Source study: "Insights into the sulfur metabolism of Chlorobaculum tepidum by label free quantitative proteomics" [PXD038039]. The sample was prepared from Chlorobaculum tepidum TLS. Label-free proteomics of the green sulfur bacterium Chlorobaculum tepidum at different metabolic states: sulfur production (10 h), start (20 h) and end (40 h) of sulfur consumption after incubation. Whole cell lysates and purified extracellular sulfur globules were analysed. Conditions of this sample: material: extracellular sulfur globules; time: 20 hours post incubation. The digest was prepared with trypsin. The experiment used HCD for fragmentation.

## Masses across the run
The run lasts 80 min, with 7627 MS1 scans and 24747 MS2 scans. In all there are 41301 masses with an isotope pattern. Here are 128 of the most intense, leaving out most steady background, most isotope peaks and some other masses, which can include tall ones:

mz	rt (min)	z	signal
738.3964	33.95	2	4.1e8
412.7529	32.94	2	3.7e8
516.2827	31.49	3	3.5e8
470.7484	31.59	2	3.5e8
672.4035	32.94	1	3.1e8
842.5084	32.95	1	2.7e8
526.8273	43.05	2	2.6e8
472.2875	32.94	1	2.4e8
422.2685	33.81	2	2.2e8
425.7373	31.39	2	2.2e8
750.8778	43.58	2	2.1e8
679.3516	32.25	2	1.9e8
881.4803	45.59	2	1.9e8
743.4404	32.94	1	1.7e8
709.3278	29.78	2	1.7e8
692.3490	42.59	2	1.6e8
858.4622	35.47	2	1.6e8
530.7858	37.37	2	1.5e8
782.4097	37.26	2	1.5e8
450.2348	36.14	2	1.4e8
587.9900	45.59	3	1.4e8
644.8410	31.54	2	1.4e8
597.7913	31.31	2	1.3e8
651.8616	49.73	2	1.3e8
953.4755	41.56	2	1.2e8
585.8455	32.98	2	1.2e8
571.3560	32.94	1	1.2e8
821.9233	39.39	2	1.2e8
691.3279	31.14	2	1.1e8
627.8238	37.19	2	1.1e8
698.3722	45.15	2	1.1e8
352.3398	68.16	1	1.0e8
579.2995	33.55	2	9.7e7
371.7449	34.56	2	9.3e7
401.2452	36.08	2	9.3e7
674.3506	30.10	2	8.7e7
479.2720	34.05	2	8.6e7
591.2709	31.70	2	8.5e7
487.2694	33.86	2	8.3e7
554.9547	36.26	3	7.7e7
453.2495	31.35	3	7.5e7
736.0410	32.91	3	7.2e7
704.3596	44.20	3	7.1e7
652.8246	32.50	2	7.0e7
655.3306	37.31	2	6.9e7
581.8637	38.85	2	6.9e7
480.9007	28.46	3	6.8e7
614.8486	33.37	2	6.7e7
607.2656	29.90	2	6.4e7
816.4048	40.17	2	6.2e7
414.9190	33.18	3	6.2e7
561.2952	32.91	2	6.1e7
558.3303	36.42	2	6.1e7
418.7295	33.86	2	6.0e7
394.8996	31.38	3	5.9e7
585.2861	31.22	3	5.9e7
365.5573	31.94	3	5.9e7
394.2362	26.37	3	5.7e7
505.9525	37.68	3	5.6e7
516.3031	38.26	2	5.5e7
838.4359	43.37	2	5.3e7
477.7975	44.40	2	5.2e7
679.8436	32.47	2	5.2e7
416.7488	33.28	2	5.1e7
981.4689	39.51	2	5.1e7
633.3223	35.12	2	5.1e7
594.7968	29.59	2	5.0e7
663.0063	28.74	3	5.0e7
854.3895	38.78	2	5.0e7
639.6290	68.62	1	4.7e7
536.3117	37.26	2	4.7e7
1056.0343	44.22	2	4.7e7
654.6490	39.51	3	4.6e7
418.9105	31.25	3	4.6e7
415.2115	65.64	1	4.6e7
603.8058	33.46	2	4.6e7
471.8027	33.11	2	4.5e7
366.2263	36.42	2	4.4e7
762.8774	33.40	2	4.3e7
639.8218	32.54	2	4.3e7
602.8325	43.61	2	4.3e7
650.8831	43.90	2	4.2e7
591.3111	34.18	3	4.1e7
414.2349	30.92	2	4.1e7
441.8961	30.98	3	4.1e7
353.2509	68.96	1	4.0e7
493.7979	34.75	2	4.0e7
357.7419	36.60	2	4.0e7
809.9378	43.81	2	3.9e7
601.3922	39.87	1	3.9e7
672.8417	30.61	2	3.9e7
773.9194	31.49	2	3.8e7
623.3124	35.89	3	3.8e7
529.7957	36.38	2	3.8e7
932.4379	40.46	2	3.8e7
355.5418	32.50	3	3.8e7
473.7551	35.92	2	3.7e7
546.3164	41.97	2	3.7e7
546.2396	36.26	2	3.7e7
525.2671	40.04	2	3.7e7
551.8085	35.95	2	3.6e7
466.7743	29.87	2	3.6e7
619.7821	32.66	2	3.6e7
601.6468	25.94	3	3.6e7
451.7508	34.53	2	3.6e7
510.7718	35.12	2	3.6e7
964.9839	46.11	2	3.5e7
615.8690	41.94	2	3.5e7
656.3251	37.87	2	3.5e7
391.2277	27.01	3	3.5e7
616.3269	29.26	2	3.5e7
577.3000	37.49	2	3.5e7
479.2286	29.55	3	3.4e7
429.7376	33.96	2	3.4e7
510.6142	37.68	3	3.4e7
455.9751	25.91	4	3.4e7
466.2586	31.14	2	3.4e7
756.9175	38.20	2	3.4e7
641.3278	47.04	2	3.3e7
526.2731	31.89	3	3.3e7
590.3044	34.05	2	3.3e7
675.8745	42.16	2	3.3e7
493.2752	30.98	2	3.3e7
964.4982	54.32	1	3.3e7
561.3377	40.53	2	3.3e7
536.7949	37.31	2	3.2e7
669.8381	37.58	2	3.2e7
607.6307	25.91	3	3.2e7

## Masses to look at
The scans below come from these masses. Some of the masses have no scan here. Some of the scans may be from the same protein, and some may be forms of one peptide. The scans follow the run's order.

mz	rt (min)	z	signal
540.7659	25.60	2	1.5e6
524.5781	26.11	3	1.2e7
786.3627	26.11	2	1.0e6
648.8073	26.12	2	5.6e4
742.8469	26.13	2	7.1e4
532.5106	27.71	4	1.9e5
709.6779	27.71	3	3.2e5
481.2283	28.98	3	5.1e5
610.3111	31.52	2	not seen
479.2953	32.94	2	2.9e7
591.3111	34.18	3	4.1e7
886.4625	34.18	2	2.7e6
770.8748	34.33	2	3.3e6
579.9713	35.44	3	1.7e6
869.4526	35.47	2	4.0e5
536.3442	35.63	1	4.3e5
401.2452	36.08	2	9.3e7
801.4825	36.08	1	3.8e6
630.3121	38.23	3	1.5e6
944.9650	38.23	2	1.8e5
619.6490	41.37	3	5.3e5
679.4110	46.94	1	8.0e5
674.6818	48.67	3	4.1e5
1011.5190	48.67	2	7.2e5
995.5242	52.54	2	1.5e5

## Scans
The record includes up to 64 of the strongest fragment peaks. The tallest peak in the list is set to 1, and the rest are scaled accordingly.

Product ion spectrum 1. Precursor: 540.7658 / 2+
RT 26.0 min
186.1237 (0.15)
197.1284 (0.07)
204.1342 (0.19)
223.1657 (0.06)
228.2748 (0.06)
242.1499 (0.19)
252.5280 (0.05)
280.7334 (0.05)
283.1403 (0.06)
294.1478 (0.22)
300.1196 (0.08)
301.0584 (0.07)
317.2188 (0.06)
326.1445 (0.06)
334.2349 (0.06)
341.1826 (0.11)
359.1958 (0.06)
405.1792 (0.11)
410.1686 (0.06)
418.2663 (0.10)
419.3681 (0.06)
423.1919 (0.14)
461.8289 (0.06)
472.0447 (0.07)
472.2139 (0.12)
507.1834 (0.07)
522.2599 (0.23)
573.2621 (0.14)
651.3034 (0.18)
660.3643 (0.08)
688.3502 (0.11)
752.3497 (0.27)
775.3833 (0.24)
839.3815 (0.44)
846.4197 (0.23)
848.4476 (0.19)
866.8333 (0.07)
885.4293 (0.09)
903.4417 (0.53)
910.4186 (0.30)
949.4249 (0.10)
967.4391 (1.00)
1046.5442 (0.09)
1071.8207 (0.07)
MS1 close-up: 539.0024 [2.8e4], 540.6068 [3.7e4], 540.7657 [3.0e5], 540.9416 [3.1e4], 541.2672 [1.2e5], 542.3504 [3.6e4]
Ranked matches:
1. IGASTEVEM[Oxidation]K (almost certain)
Protein: Chaperonin GroEL (groEL, Q8KF02)
Matched peaks: b3 242.1499, y2 294.1478, y3-H2O 405.1792, y3 423.1919, y4 522.2599, y5 651.3034, y6-CH4SO 688.3502, y6 752.3497, y7-CH4SO 775.3833, y7 839.3815, y8-CH4SO 846.4197, y9-CH4SO 903.4417, y8 910.4186, y9-H2O 949.4249, y9 967.4391

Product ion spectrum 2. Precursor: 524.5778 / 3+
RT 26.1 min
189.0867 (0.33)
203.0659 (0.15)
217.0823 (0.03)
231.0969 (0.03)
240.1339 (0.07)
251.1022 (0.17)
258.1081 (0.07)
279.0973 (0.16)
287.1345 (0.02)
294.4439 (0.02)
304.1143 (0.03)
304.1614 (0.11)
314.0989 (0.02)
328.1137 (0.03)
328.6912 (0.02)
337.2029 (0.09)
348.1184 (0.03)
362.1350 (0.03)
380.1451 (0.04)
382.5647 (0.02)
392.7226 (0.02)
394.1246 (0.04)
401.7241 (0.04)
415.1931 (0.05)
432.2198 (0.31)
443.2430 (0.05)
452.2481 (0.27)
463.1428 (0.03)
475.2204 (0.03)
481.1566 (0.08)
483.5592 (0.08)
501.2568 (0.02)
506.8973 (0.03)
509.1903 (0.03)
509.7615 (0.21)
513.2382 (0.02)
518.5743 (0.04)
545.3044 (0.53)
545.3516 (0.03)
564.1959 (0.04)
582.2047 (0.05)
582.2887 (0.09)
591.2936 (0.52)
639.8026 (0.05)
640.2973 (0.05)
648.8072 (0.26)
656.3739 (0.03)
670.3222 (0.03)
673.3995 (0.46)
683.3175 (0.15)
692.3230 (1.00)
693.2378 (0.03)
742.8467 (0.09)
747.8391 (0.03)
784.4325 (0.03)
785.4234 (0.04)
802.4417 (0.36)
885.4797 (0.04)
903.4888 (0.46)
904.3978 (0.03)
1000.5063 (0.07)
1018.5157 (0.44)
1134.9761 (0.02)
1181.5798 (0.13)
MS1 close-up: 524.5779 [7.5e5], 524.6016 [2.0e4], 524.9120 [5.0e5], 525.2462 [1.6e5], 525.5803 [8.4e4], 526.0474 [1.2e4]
Ranked matches:
1. STSDYDTEKLQER (almost certain)
Protein: Chaperonin GroEL (groEL, Q8KF02)
Matched peaks: b2 189.0867, internal SD 203.0659, internal DT 217.0823, internal TE 231.0969, internal DY-CO 251.1022, b3-H2O 258.1081, internal DY 279.0973, y2-NH3 287.1345, internal TSD 304.1143, y2 304.1614, y5-NH3^2 328.6912, y5^2 337.2029, internal YDT-H2O 362.1350, internal YDT 380.1451, y6-H2O^2 392.7226, internal DYD 394.1246, y6^2 401.7241, y3-NH3 415.1931, y3 432.2198, y7-H2O^2 443.2430, y7^2 452.2481, internal SDYD 481.1566, internal YDTE 509.1903, y8^2 509.7615, prec-H2O^3 518.5743, y4 545.3044, y9-H2O^2 582.2887, y9^2 591.2936, y10-H2O^2 639.8026, y10-NH3^2 640.2973, y10^2 648.8072, y5-NH3 656.3739, y5 673.3995, y11-H2O^2 683.3175, y11^2 692.3230, y12^2 742.8467, y6-H2O 784.4325, y6 802.4417, y7-H2O 885.4797, y7 903.4888, y8-H2O 1000.5063, y8 1018.5157, y9 1181.5798

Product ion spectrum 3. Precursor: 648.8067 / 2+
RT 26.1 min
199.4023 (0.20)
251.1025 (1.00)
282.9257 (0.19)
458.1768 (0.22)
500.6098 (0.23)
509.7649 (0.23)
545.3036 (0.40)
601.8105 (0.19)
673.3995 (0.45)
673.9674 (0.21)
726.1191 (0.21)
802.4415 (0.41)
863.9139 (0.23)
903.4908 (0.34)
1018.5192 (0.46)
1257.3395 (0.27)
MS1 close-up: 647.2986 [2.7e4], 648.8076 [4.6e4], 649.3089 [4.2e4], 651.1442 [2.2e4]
Compared with scan 2, this peptide measures about 275.11 Da lighter. The two peak together, so the shorter may have broken off the longer in the ion source. The peaks in common include that scan's y4, y5, y6, y7, y8 and y8^2.
Ranked matches:
1. DYDTEKLQER (almost certain)
Protein: Chaperonin GroEL (groEL, Q8KF02)
Matched peaks: a2 251.1025, y8^2 509.7649, y4 545.3036, y5 673.3995, y6 802.4415, y7 903.4908, y8 1018.5192

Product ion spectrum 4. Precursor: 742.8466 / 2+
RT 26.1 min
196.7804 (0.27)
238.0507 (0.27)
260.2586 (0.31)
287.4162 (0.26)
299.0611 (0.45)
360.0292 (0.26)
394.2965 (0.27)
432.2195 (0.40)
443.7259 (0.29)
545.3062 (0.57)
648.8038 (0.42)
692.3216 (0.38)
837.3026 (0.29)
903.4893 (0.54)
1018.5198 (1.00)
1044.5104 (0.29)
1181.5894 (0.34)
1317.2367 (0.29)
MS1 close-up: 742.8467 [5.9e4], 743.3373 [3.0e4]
Against scan 2, this peptide measures about 87.03 Da lighter. The two peak together, so the shorter may have broken off the longer in the ion source. Shared peaks include scan 2's y3, y4, y7, y8, y9, y10^2 and y11^2.
Ranked matches:
1. TSDYDTEKLQER (almost certain)
Protein: Chaperonin GroEL (groEL, Q8KF02)
Matched peaks: y3 432.2195, y4 545.3062, y10^2 648.8038, y11^2 692.3216, y7 903.4893, y8 1018.5198, y9 1181.5894

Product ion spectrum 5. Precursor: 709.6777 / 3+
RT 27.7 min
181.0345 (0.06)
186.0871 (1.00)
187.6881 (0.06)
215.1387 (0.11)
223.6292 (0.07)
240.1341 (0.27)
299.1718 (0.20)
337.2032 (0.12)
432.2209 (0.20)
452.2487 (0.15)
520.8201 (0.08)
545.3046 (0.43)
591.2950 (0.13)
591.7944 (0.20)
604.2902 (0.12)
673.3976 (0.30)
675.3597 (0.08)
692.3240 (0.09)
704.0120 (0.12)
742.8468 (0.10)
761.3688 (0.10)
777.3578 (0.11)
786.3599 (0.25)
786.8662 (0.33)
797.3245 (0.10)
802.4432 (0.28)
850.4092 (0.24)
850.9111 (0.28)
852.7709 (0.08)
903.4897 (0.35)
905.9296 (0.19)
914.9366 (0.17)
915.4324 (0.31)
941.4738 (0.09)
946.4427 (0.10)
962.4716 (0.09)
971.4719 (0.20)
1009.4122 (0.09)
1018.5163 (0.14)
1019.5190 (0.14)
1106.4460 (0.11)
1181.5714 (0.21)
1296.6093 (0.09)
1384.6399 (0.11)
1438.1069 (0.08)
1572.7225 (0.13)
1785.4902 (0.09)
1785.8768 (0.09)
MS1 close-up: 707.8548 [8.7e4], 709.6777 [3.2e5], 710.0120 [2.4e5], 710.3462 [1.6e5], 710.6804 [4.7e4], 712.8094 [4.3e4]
Relative to scan 2, the neutral mass is about 555.30 Da heavier. The peaks in common include scan 2's y6, y7, y7^2, y8, y9, y9^2, y11^2 and y12^2.
Ranked matches:
1. GQIEKSTSDYDTEKLQER (almost certain)
Protein: Chaperonin GroEL (groEL, Q8KF02)
Matched peaks: b2 186.0871, b3 299.1718, y5^2 337.2032, y3 432.2209, y7^2 452.2487, y4 545.3046, y9^2 591.2950, y5 673.3976, y11^2 692.3240, y12^2 742.8468, y13-H2O^2 777.3578, y13^2 786.3599, y13^2 iso1 786.8662, y6 802.4432, y14^2 850.4092, y14^2 iso1 850.9111, y7 903.4897, y15-H2O^2 905.9296, y15^2 914.9366, y15^2 iso1 915.4324, b9 946.4427, y16-H2O^2 962.4716, y16^2 971.4719, y8 1018.5163, y8 iso1 1019.5190, y9 1181.5714, y10 1296.6093

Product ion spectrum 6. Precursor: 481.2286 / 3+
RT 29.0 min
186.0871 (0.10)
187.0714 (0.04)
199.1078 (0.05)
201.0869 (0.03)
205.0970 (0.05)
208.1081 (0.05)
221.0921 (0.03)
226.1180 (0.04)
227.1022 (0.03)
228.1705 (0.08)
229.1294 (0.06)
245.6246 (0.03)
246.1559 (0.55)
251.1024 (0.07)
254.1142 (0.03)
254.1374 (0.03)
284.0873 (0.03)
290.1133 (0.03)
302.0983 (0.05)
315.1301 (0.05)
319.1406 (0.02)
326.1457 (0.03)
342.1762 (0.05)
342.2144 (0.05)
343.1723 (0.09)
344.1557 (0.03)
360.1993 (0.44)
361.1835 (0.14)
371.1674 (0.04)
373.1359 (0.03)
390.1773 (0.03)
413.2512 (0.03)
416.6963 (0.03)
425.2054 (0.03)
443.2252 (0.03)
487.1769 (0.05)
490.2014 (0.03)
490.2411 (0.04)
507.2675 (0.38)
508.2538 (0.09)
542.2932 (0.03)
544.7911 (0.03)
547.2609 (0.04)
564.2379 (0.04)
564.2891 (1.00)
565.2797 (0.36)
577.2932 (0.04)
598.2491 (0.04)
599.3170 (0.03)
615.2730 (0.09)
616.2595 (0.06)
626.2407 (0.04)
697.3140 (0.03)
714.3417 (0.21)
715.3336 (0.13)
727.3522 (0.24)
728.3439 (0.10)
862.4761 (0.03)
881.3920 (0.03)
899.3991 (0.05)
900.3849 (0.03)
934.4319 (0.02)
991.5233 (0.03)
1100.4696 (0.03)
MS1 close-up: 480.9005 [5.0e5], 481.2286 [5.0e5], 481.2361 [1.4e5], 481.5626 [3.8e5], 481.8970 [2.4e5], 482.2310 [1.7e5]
Ranked matches:
1. VKNAEGDYGFN[Deamidated]AR (highly likely)
Protein: Chaperonin GroEL (groEL, Q8KF02)
Matched peaks: b2 228.1705, y2-NH3 229.1294, y2 246.1559, internal EGD-H2O 284.0873, internal EGD 302.0983, internal NAE 315.1301, b3 342.2144, y3-H2O 343.1723, y3-NH3 344.1557, y3 361.1835, internal AEGD 373.1359, b4 413.2512, internal KNAE 443.2252, y4-H2O 490.2411, y4 508.2538, b5 542.2932, y5 565.2797, b6 599.3170, b7-NH3 697.3140, b7 714.3417, y6 728.3439, y8 900.3849, b9 934.4319, y10 1100.4696

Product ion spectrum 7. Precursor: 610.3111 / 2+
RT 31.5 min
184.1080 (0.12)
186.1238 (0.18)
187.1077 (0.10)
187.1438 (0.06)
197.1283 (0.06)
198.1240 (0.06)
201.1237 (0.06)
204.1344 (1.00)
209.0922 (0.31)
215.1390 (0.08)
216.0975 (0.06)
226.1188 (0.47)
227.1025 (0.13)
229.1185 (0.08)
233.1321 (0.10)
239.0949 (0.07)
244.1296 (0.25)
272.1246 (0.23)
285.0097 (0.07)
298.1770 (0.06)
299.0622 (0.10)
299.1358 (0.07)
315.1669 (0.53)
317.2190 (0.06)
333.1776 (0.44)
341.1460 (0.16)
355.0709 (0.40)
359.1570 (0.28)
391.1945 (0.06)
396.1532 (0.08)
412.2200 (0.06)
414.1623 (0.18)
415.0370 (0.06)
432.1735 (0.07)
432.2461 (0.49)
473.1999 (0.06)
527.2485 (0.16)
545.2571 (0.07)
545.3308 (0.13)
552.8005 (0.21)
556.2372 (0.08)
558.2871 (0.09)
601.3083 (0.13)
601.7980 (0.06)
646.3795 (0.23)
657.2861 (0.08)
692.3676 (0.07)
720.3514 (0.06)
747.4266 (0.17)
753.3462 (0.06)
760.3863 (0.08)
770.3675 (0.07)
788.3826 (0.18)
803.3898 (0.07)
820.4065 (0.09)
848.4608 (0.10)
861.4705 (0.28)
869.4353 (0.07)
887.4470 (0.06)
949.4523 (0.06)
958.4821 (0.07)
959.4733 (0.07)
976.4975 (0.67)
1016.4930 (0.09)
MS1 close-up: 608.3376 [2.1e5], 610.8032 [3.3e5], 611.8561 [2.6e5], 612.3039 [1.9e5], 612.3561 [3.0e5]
Ranked matches:
1. DKDNTTIVEGK (almost certain)
Protein: Chaperonin GroEL (groEL, Q8KF02)
Matched peaks: y2-H2O 186.1238, y2-NH3 187.1077, internal TI-CO 187.1438, internal TI-H2O 197.1283, internal VE-CO 201.1237, y2 204.1344, internal TI 215.1390, internal NT 216.0975, b2-H2O 226.1188, b2-NH3 227.1025, internal VE 229.1185, b2 244.1296, y3-H2O 315.1669, y3 333.1776, b3-H2O 341.1460, b3 359.1570, internal DNTT 432.1735, y4 432.2461, b4 473.1999, y5 545.3308, y10^2 552.8005, b5-H2O 556.2372, prec-H2O^2 601.3083, prec-NH3^2 601.7980, y6 646.3795, b6-H2O 657.2861, y7 747.4266, a7 760.3863, b7-H2O 770.3675, b7 788.3826, y8 861.4705, b8-H2O 869.4353, b8 887.4470, y9-H2O 958.4821, y9-NH3 959.4733, y9 976.4975, b9 1016.4930

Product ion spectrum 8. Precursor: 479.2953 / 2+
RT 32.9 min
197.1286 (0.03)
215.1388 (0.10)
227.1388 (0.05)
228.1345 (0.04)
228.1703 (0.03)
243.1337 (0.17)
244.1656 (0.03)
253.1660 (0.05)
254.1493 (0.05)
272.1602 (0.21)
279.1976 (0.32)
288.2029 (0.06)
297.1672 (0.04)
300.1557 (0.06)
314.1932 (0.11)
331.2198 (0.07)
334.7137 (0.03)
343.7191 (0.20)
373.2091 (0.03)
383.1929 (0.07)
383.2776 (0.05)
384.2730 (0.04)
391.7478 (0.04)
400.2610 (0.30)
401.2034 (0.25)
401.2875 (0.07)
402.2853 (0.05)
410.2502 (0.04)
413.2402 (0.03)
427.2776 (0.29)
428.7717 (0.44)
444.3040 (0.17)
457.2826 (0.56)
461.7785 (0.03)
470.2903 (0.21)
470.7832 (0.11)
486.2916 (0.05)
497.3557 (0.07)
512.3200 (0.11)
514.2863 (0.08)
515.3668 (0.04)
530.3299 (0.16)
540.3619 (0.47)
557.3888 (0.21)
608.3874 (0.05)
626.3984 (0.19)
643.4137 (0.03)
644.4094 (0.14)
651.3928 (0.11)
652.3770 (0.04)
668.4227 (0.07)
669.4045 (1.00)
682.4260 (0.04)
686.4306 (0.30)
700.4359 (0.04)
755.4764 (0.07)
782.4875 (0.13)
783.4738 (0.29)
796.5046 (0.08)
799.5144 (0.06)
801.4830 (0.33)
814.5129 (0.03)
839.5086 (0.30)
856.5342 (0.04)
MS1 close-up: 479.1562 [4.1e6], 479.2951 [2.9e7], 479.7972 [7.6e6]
Ranked matches:
1. TGIEIIRR (almost certain)
Protein: Chaperonin GroEL (groEL, Q8KF02)
Matched peaks: internal IE-CO 215.1388, internal IE 243.1337, a3 244.1656, b3-H2O 254.1493, b3 272.1602, y4^2 279.1976, internal GIE 300.1557, y2-NH3 314.1932, y2 331.2198, y5-H2O^2 334.7137, y5^2 343.7191, a4 373.2091, b4-H2O 383.1929, internal IIR 383.2776, y6-NH3^2 391.7478, y6^2 400.2610, b4 401.2034, internal GIEI 413.2402, y3-NH3 427.2776, y7^2 428.7717, y3 444.3040, prec-H2O^2 470.2903, prec-NH3^2 470.7832, a5 486.2916, internal EIIR 512.3200, b5 514.2863, y4-NH3 540.3619, y4 557.3888, y5-H2O 668.4227, y5-NH3 669.4045, y5 686.4306, a7 755.4764, y6-NH3 782.4875, b7 783.4738, y6 799.5144, y7-NH3 839.5086, y7 856.5342

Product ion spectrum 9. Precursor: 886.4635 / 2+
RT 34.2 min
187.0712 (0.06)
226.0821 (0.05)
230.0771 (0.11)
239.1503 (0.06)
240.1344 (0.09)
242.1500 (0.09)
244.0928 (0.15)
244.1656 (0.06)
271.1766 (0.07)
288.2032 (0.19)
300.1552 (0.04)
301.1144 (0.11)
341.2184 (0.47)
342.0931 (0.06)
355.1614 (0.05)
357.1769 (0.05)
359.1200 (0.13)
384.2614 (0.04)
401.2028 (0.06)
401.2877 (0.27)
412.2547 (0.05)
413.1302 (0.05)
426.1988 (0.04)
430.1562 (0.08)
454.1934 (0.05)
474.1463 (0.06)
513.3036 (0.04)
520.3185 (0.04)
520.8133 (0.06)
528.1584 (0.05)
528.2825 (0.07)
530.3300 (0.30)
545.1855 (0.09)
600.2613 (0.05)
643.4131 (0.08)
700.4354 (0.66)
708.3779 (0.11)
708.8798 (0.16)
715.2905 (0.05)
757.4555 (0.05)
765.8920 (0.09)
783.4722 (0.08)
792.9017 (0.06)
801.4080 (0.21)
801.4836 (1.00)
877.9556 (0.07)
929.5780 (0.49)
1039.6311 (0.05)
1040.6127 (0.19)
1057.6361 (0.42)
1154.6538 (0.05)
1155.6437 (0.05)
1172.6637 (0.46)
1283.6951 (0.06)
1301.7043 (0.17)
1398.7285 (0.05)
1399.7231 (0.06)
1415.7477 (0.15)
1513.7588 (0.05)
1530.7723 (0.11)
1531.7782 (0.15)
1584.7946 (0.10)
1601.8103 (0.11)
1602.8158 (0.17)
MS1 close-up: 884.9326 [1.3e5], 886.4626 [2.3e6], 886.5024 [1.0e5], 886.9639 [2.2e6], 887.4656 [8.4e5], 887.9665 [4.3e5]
Ranked matches:
1. AVADNEDQKTGIEIIR (almost certain)
Protein: Chaperonin GroEL (groEL, Q8KF02)
Matched peaks: internal AD 187.0712, internal NE-H2O 226.0821, internal DN 230.0771, b3 242.1500, internal NE 244.0928, y2-NH3 271.1766, y2 288.2032, internal GIE 300.1552, internal ADN 301.1144, b4 357.1769, internal DNE 359.1200, y3-NH3 384.2614, internal TGIE 401.2028, y3 401.2877, internal ADNE 430.1562, b5-NH3 454.1934, internal DNED 474.1463, y4-NH3 513.3036, y9-H2O^2 520.3185, y9-NH3^2 520.8133, y4 530.3300, b6 600.2613, y5 643.4131, y6 700.4354, y12^2 708.3779, y12^2 iso1 708.8798, b7 715.2905, y13^2 765.8920, y7-H2O 783.4722, y14-NH3^2 792.9017, y14^2 801.4080, y7 801.4836, prec-NH3^2 877.9556, y8 929.5780, y9-H2O 1039.6311, y9-NH3 1040.6127, y9 1057.6361, y10-H2O 1154.6538, y10-NH3 1155.6437, y10 1172.6637, y11-H2O 1283.6951, y11 1301.7043, y12-NH3 1398.7285, y12-NH3 iso1 1399.7231, y12 1415.7477, y13-NH3 1513.7588, y13 1530.7723, y13 iso1 1531.7782, y14-NH3 1584.7946, y14 1601.8103, y14 iso1 1602.8158

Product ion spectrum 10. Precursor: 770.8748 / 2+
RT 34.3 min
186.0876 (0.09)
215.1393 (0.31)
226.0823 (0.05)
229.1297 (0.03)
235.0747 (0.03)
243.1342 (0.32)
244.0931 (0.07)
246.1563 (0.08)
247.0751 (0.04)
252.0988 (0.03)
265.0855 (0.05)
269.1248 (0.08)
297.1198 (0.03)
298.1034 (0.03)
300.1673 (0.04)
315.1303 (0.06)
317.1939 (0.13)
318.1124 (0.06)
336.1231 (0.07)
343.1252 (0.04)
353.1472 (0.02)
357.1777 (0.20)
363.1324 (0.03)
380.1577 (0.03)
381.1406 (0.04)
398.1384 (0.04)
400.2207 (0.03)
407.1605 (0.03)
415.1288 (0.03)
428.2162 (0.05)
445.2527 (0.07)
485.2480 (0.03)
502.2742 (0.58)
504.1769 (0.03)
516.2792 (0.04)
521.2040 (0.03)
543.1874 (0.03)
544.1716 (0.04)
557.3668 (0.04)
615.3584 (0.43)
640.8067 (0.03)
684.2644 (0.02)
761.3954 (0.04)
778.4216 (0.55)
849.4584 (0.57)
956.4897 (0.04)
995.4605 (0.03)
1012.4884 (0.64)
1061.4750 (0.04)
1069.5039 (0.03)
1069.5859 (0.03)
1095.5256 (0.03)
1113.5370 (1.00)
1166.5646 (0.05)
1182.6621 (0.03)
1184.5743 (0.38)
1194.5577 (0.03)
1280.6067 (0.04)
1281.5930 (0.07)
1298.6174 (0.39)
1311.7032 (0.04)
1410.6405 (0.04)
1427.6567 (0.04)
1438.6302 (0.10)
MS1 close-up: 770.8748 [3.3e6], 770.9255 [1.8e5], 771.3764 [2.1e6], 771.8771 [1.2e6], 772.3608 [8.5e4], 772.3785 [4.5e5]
Ranked matches:
1. LENATM[Dioxidation]AYLGQAAR (highly likely)
Protein: Chaperonin GroEL (groEL, Q8KF02)
Matched peaks: internal NA 186.0876, a2 215.1393, internal EN-H2O 226.0823, y2-NH3 229.1297, internal M[Dioxidation]A 235.0747, b2 243.1342, internal EN 244.0931, y2 246.1563, internal TM[Dioxidation]-H2O 247.0751, internal TM[Dioxidation] 265.0855, internal ENA-H2O 297.1198, y3-NH3 300.1673, internal ENA 315.1303, y3 317.1939, internal ATM[Dioxidation]-H2O 318.1124, internal ATM[Dioxidation] 336.1231, b3 357.1777, internal M[Dioxidation]AY 398.1384, a4 400.2207, internal ATM[Dioxidation]A 407.1605, b4 428.2162, y4 445.2527, y5-NH3 485.2480, y5 502.2742, y6 615.3584, y12-H2O^2 640.8067, y7-NH3 761.3954, y7 778.4216, y8 849.4584, y9-NH3 995.4605, y9 1012.4884, y10-H2O 1095.5256, y10 1113.5370, y11-H2O 1166.5646, y11 1184.5743, y12-H2O 1280.6067, y12-NH3 1281.5930, y12 1298.6174, y13-NH3 1410.6405, y13 1427.6567

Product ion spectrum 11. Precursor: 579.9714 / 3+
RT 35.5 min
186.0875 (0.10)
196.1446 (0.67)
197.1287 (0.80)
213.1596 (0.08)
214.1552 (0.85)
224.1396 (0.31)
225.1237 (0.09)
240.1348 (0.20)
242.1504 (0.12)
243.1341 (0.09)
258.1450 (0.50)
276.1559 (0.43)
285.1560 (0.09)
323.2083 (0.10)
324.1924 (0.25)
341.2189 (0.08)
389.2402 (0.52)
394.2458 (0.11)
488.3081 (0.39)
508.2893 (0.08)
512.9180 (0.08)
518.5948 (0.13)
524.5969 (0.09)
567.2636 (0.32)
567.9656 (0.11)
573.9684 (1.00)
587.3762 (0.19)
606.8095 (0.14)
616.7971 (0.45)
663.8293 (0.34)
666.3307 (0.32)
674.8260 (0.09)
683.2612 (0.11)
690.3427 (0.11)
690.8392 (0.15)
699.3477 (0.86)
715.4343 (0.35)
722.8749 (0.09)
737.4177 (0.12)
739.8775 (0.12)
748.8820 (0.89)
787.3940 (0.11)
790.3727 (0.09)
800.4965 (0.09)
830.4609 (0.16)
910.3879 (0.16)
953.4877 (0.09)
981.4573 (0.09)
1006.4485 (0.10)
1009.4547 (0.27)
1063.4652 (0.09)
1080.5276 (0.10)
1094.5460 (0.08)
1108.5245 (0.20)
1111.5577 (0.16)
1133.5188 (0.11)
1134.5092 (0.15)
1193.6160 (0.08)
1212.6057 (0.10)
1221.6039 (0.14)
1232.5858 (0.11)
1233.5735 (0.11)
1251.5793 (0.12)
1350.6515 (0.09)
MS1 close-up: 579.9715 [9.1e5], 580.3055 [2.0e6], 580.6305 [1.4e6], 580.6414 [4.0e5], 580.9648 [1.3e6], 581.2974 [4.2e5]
Ranked matches:
1. QIVANTGTTDGAVVLEK plus a sodium ion in place of a proton (+21.982 Da), site not determined (highly likely)
Protein: Chaperonin GroEL (groEL, Q8KF02)
Matched peaks: internal AN 186.0875, internal IV 213.1596, a2 214.1552, b2-H2O 224.1396, b2-NH3 225.1237, b2 242.1504, internal LE 243.1341, y2-H2O 258.1450, y2 276.1559, internal VAN 285.1560, b3-H2O 323.2083, b3-NH3 324.1924, b3 341.2189, y3 389.2402, b4-H2O 394.2458, y4 488.3081, b5-H2O 508.2893, prec-H2O^3 573.9684, y5 587.3762, y12^2 606.8095, y13^2 663.8293, y14-H2O^2 690.3427, y14-NH3^2 690.8392, y14^2 699.3477, y7 715.4343, y15-H2O^2 739.8775, y15^2 748.8820, y9 953.4877, b10-NH3 1006.4485, b11-NH3 1063.4652, y11-NH3 1094.5460, y11 1111.5577, b12-H2O 1133.5188, b12-NH3 1134.5092, y12 1212.6057, b13-H2O 1232.5858, b13-NH3 1233.5735

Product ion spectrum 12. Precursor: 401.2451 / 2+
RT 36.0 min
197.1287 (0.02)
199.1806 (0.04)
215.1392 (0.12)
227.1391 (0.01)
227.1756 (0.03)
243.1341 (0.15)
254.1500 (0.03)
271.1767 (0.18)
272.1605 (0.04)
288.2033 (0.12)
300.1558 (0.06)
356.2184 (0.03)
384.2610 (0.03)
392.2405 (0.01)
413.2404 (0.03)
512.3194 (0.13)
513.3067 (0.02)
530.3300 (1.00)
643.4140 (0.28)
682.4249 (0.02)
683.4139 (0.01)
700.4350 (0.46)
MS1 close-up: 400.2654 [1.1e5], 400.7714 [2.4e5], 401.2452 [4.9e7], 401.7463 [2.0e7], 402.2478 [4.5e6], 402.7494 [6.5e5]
Relative to scan 8, the neutral mass is about 156.10 Da lighter. Shared peaks include that scan's b3. Shifted by that mass: scan 8's y3 to 288.2033 (y2 here), y5 to 530.3300 (y4 here), y6 to 643.4140 (y5 here), y7 to 700.4350 (y6 here).
Ranked matches:
1. TGIEIIR (almost certain)
Protein: Chaperonin GroEL (groEL, Q8KF02)
Matched peaks: internal II-CO 199.1806, internal IE-CO 215.1392, internal II 227.1756, internal IE 243.1341, b3-H2O 254.1500, y2-NH3 271.1767, b3 272.1605, y2 288.2033, internal GIE 300.1558, internal IEI 356.2184, y3-NH3 384.2610, prec-H2O^2 392.2405, internal GIEI 413.2404, y4-H2O 512.3194, y4-NH3 513.3067, y4 530.3300, y5 643.4140, y6-H2O 682.4249, y6-NH3 683.4139, y6 700.4350

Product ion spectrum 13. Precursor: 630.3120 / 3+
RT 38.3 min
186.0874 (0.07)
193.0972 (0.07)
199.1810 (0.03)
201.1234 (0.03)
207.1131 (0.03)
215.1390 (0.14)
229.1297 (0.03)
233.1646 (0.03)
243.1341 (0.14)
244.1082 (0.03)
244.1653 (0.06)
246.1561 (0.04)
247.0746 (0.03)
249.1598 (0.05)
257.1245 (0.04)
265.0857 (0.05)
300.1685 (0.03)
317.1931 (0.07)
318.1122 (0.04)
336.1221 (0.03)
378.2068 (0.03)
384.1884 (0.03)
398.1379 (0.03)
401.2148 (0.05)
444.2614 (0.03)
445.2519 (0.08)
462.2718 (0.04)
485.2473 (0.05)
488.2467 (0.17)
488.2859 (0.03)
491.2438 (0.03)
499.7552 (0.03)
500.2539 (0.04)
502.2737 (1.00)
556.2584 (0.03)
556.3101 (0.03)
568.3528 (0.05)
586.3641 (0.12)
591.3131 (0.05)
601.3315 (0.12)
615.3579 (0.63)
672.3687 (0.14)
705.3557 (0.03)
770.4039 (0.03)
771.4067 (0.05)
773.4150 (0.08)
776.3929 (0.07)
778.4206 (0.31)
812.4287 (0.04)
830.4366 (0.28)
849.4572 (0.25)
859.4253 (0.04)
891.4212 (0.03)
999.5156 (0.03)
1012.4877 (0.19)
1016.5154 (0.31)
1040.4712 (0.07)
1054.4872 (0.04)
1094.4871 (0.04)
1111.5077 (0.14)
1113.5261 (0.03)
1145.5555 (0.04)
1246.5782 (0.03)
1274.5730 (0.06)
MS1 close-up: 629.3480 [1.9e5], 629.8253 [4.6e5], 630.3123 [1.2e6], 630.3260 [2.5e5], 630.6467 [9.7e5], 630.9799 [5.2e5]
Against scan 10, the neutral mass is about 348.18 Da heavier. The peaks in common include that scan's y3, y4, y5, y6, y7, y8, y9 and y10. Moved by the same mass: scan 10's b2 to 591.3131 (b5 here), b3 to 705.3557 (b6 here), b4 to 776.3929 (b7 here).
Ranked matches:
1. GYKLENATM[Dioxidation]AYLGQAAR (highly likely)
Protein: Chaperonin GroEL (groEL, Q8KF02)
Matched peaks: internal NA 186.0874, a2 193.0972, internal LE-CO 215.1390, y2-NH3 229.1297, internal LE 243.1341, y2 246.1561, internal TM[Dioxidation]-H2O 247.0746, internal GQA 257.1245, internal TM[Dioxidation] 265.0857, y3-NH3 300.1685, y3 317.1931, internal ATM[Dioxidation]-H2O 318.1122, internal ATM[Dioxidation] 336.1221, internal M[Dioxidation]AY 398.1379, b4-H2O 444.2614, y4 445.2519, b4 462.2718, y5-NH3 485.2473, y5 502.2737, b10^2 556.2584, b5 591.3131, y6 615.3579, b6 705.3557, b7 776.3929, y7 778.4206, y8 849.4572, b8-H2O 859.4253, y9 1012.4877, b9 1040.4712, b10-NH3 1094.4871, b10 1111.5077, y10 1113.5261, a11 1246.5782, b11 1274.5730

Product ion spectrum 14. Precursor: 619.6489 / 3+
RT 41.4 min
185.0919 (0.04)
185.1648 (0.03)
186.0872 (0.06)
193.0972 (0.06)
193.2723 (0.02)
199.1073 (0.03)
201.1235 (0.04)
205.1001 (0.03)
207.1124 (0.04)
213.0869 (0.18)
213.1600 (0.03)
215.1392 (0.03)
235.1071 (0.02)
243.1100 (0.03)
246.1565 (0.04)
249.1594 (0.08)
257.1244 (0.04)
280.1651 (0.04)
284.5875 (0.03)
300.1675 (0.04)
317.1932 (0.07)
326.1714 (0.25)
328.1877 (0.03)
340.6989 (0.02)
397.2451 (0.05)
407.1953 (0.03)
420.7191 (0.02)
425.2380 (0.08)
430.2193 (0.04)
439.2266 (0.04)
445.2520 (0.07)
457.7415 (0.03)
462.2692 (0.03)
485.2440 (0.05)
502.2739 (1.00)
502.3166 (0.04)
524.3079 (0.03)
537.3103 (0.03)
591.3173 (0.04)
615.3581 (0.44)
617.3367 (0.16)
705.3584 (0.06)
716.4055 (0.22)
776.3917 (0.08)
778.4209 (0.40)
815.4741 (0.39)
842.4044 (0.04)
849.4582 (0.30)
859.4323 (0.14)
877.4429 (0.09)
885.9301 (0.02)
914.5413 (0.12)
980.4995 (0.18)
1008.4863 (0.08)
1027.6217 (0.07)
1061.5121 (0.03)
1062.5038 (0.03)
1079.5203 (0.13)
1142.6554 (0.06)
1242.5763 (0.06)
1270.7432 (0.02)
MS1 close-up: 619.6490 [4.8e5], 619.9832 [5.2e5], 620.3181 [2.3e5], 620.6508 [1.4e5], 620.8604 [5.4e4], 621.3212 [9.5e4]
Relative to scan 13, this peptide measures about 31.99 Da lighter. Recurring here: that scan's b7, y2, y3, y4, y5, y6, y7 and y8. Moved by the same mass: scan 13's b9 to 1008.4863, b10 to 1079.5203, b11 to 1242.5763, y9 to 980.4995.
Ranked matches:
1. GYKLENATMAYLGQAAR (almost certain)
Protein: Chaperonin GroEL (groEL, Q8KF02)
Matched peaks: internal NA 186.0872, a2 193.0972, internal AY-CO 207.1124, internal AY 235.1071, y2 246.1565, internal GQA 257.1244, y3-NH3 300.1675, y3 317.1932, b8-H2O^2 430.2193, b8^2 439.2266, y4 445.2520, b4 462.2692, y5-NH3 485.2440, y5 502.2739, b5 591.3173, y6 615.3581, b6 705.3584, b7 776.3917, y7 778.4209, y8 849.4582, b8-H2O 859.4323, b8 877.4429, y9 980.4995, b9 1008.4863, b10-H2O 1061.5121, b10-NH3 1062.5038, b10 1079.5203, b11 1242.5763

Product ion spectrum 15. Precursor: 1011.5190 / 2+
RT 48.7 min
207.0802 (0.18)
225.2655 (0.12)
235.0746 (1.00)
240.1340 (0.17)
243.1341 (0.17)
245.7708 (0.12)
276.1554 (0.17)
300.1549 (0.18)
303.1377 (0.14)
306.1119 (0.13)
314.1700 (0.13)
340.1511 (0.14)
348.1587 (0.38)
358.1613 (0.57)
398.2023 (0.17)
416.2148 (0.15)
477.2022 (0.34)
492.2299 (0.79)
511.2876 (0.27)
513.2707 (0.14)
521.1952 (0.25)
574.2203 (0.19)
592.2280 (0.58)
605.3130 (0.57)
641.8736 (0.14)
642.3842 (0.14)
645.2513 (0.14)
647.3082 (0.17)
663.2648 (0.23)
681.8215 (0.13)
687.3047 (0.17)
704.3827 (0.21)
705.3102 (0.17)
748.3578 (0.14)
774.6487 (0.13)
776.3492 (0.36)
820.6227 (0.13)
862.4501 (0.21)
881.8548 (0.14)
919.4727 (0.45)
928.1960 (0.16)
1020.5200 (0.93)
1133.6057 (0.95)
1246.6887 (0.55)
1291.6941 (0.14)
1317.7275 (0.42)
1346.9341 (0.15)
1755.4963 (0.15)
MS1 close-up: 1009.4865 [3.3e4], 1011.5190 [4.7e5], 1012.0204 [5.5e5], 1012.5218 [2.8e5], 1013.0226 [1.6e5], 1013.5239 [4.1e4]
Ranked matches:
1. AM[Dioxidation]LEDIAILTGGTVISEEK (highly likely)
Protein: Chaperonin GroEL (groEL, Q8KF02)
Matched peaks: a2 207.0802, b2 235.0746, internal LE 243.1341, y2 276.1554, internal DIA 300.1549, internal LED-H2O 340.1511, b3 348.1587, internal LED 358.1613, b4 477.2022, y4 492.2299, b5-H2O 574.2203, b5 592.2280, y5 605.3130, b6-H2O 687.3047, y6 704.3827, b6 705.3102, a7 748.3578, b7 776.3492, y8 862.4501, y9 919.4727, y10 1020.5200, y11 1133.6057, y12 1246.6887, y13 1317.7275

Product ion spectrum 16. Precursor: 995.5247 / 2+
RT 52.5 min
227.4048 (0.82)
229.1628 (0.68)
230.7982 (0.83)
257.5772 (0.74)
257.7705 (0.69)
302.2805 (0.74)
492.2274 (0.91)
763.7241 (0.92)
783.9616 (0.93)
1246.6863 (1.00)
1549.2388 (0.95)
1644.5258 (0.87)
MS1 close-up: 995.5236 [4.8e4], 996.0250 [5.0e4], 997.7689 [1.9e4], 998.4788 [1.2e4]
Ranked matches:
1. AMLEDIAILTGGTVISEEK (about even)
Protein: Chaperonin GroEL (groEL, Q8KF02), if the peptide is right
Matched peaks: y4 492.2274, y12 1246.6863

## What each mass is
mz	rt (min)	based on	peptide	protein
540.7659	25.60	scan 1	IGASTEVEM[Oxidation]K	groEL
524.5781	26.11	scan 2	STSDYDTEKLQER	groEL
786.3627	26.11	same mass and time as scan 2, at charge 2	STSDYDTEKLQER	groEL
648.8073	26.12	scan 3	DYDTEKLQER	groEL
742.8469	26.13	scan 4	TSDYDTEKLQER	groEL
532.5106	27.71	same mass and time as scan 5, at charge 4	GQIEKSTSDYDTEKLQER	groEL
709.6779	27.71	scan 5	GQIEKSTSDYDTEKLQER	groEL
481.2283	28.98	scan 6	VKNAEGDYGFN[Deamidated]AR	groEL
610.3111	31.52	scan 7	DKDNTTIVEGK	groEL
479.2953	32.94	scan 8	TGIEIIRR	groEL
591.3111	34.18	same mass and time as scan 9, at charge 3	AVADNEDQKTGIEIIR	groEL
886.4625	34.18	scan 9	AVADNEDQKTGIEIIR	groEL
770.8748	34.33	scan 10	LENATM[Dioxidation]AYLGQAAR	groEL
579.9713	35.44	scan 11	QIVANTGTTDGAVVLEK + a sodium ion in place of a proton (+21.982 Da) (site open)	groEL
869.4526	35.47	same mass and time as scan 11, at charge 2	QIVANTGTTDGAVVLEK, carrying a sodium ion in place of a proton (+21.982 Da) at an undetermined site	groEL
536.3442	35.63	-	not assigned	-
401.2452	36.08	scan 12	TGIEIIR	groEL
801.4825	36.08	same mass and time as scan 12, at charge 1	TGIEIIR	groEL
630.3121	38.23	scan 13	GYKLENATM[Dioxidation]AYLGQAAR	groEL
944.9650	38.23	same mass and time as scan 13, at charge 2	GYKLENATM[Dioxidation]AYLGQAAR	groEL
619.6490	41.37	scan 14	GYKLENATMAYLGQAAR	groEL
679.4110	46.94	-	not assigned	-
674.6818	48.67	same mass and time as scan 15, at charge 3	AM[Dioxidation]LEDIAILTGGTVISEEK	groEL
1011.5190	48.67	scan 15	AM[Dioxidation]LEDIAILTGGTVISEEK	groEL
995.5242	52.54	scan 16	AMLEDIAILTGGTVISEEK (uncertain)	groEL, if the peptide is right

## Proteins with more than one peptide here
- Scans 1, 2, 3, 4, 5, 6, 7, 8, 9, 10, 11, 12, 13, 14 and 15: 14 peptides of Chaperonin GroEL (groEL, Q8KF02). These scans cover residues 287-322, 326-336, 351-368, 381-390, 429-445 and 453-482 of its 545 residues. Scan 16 may belong here too.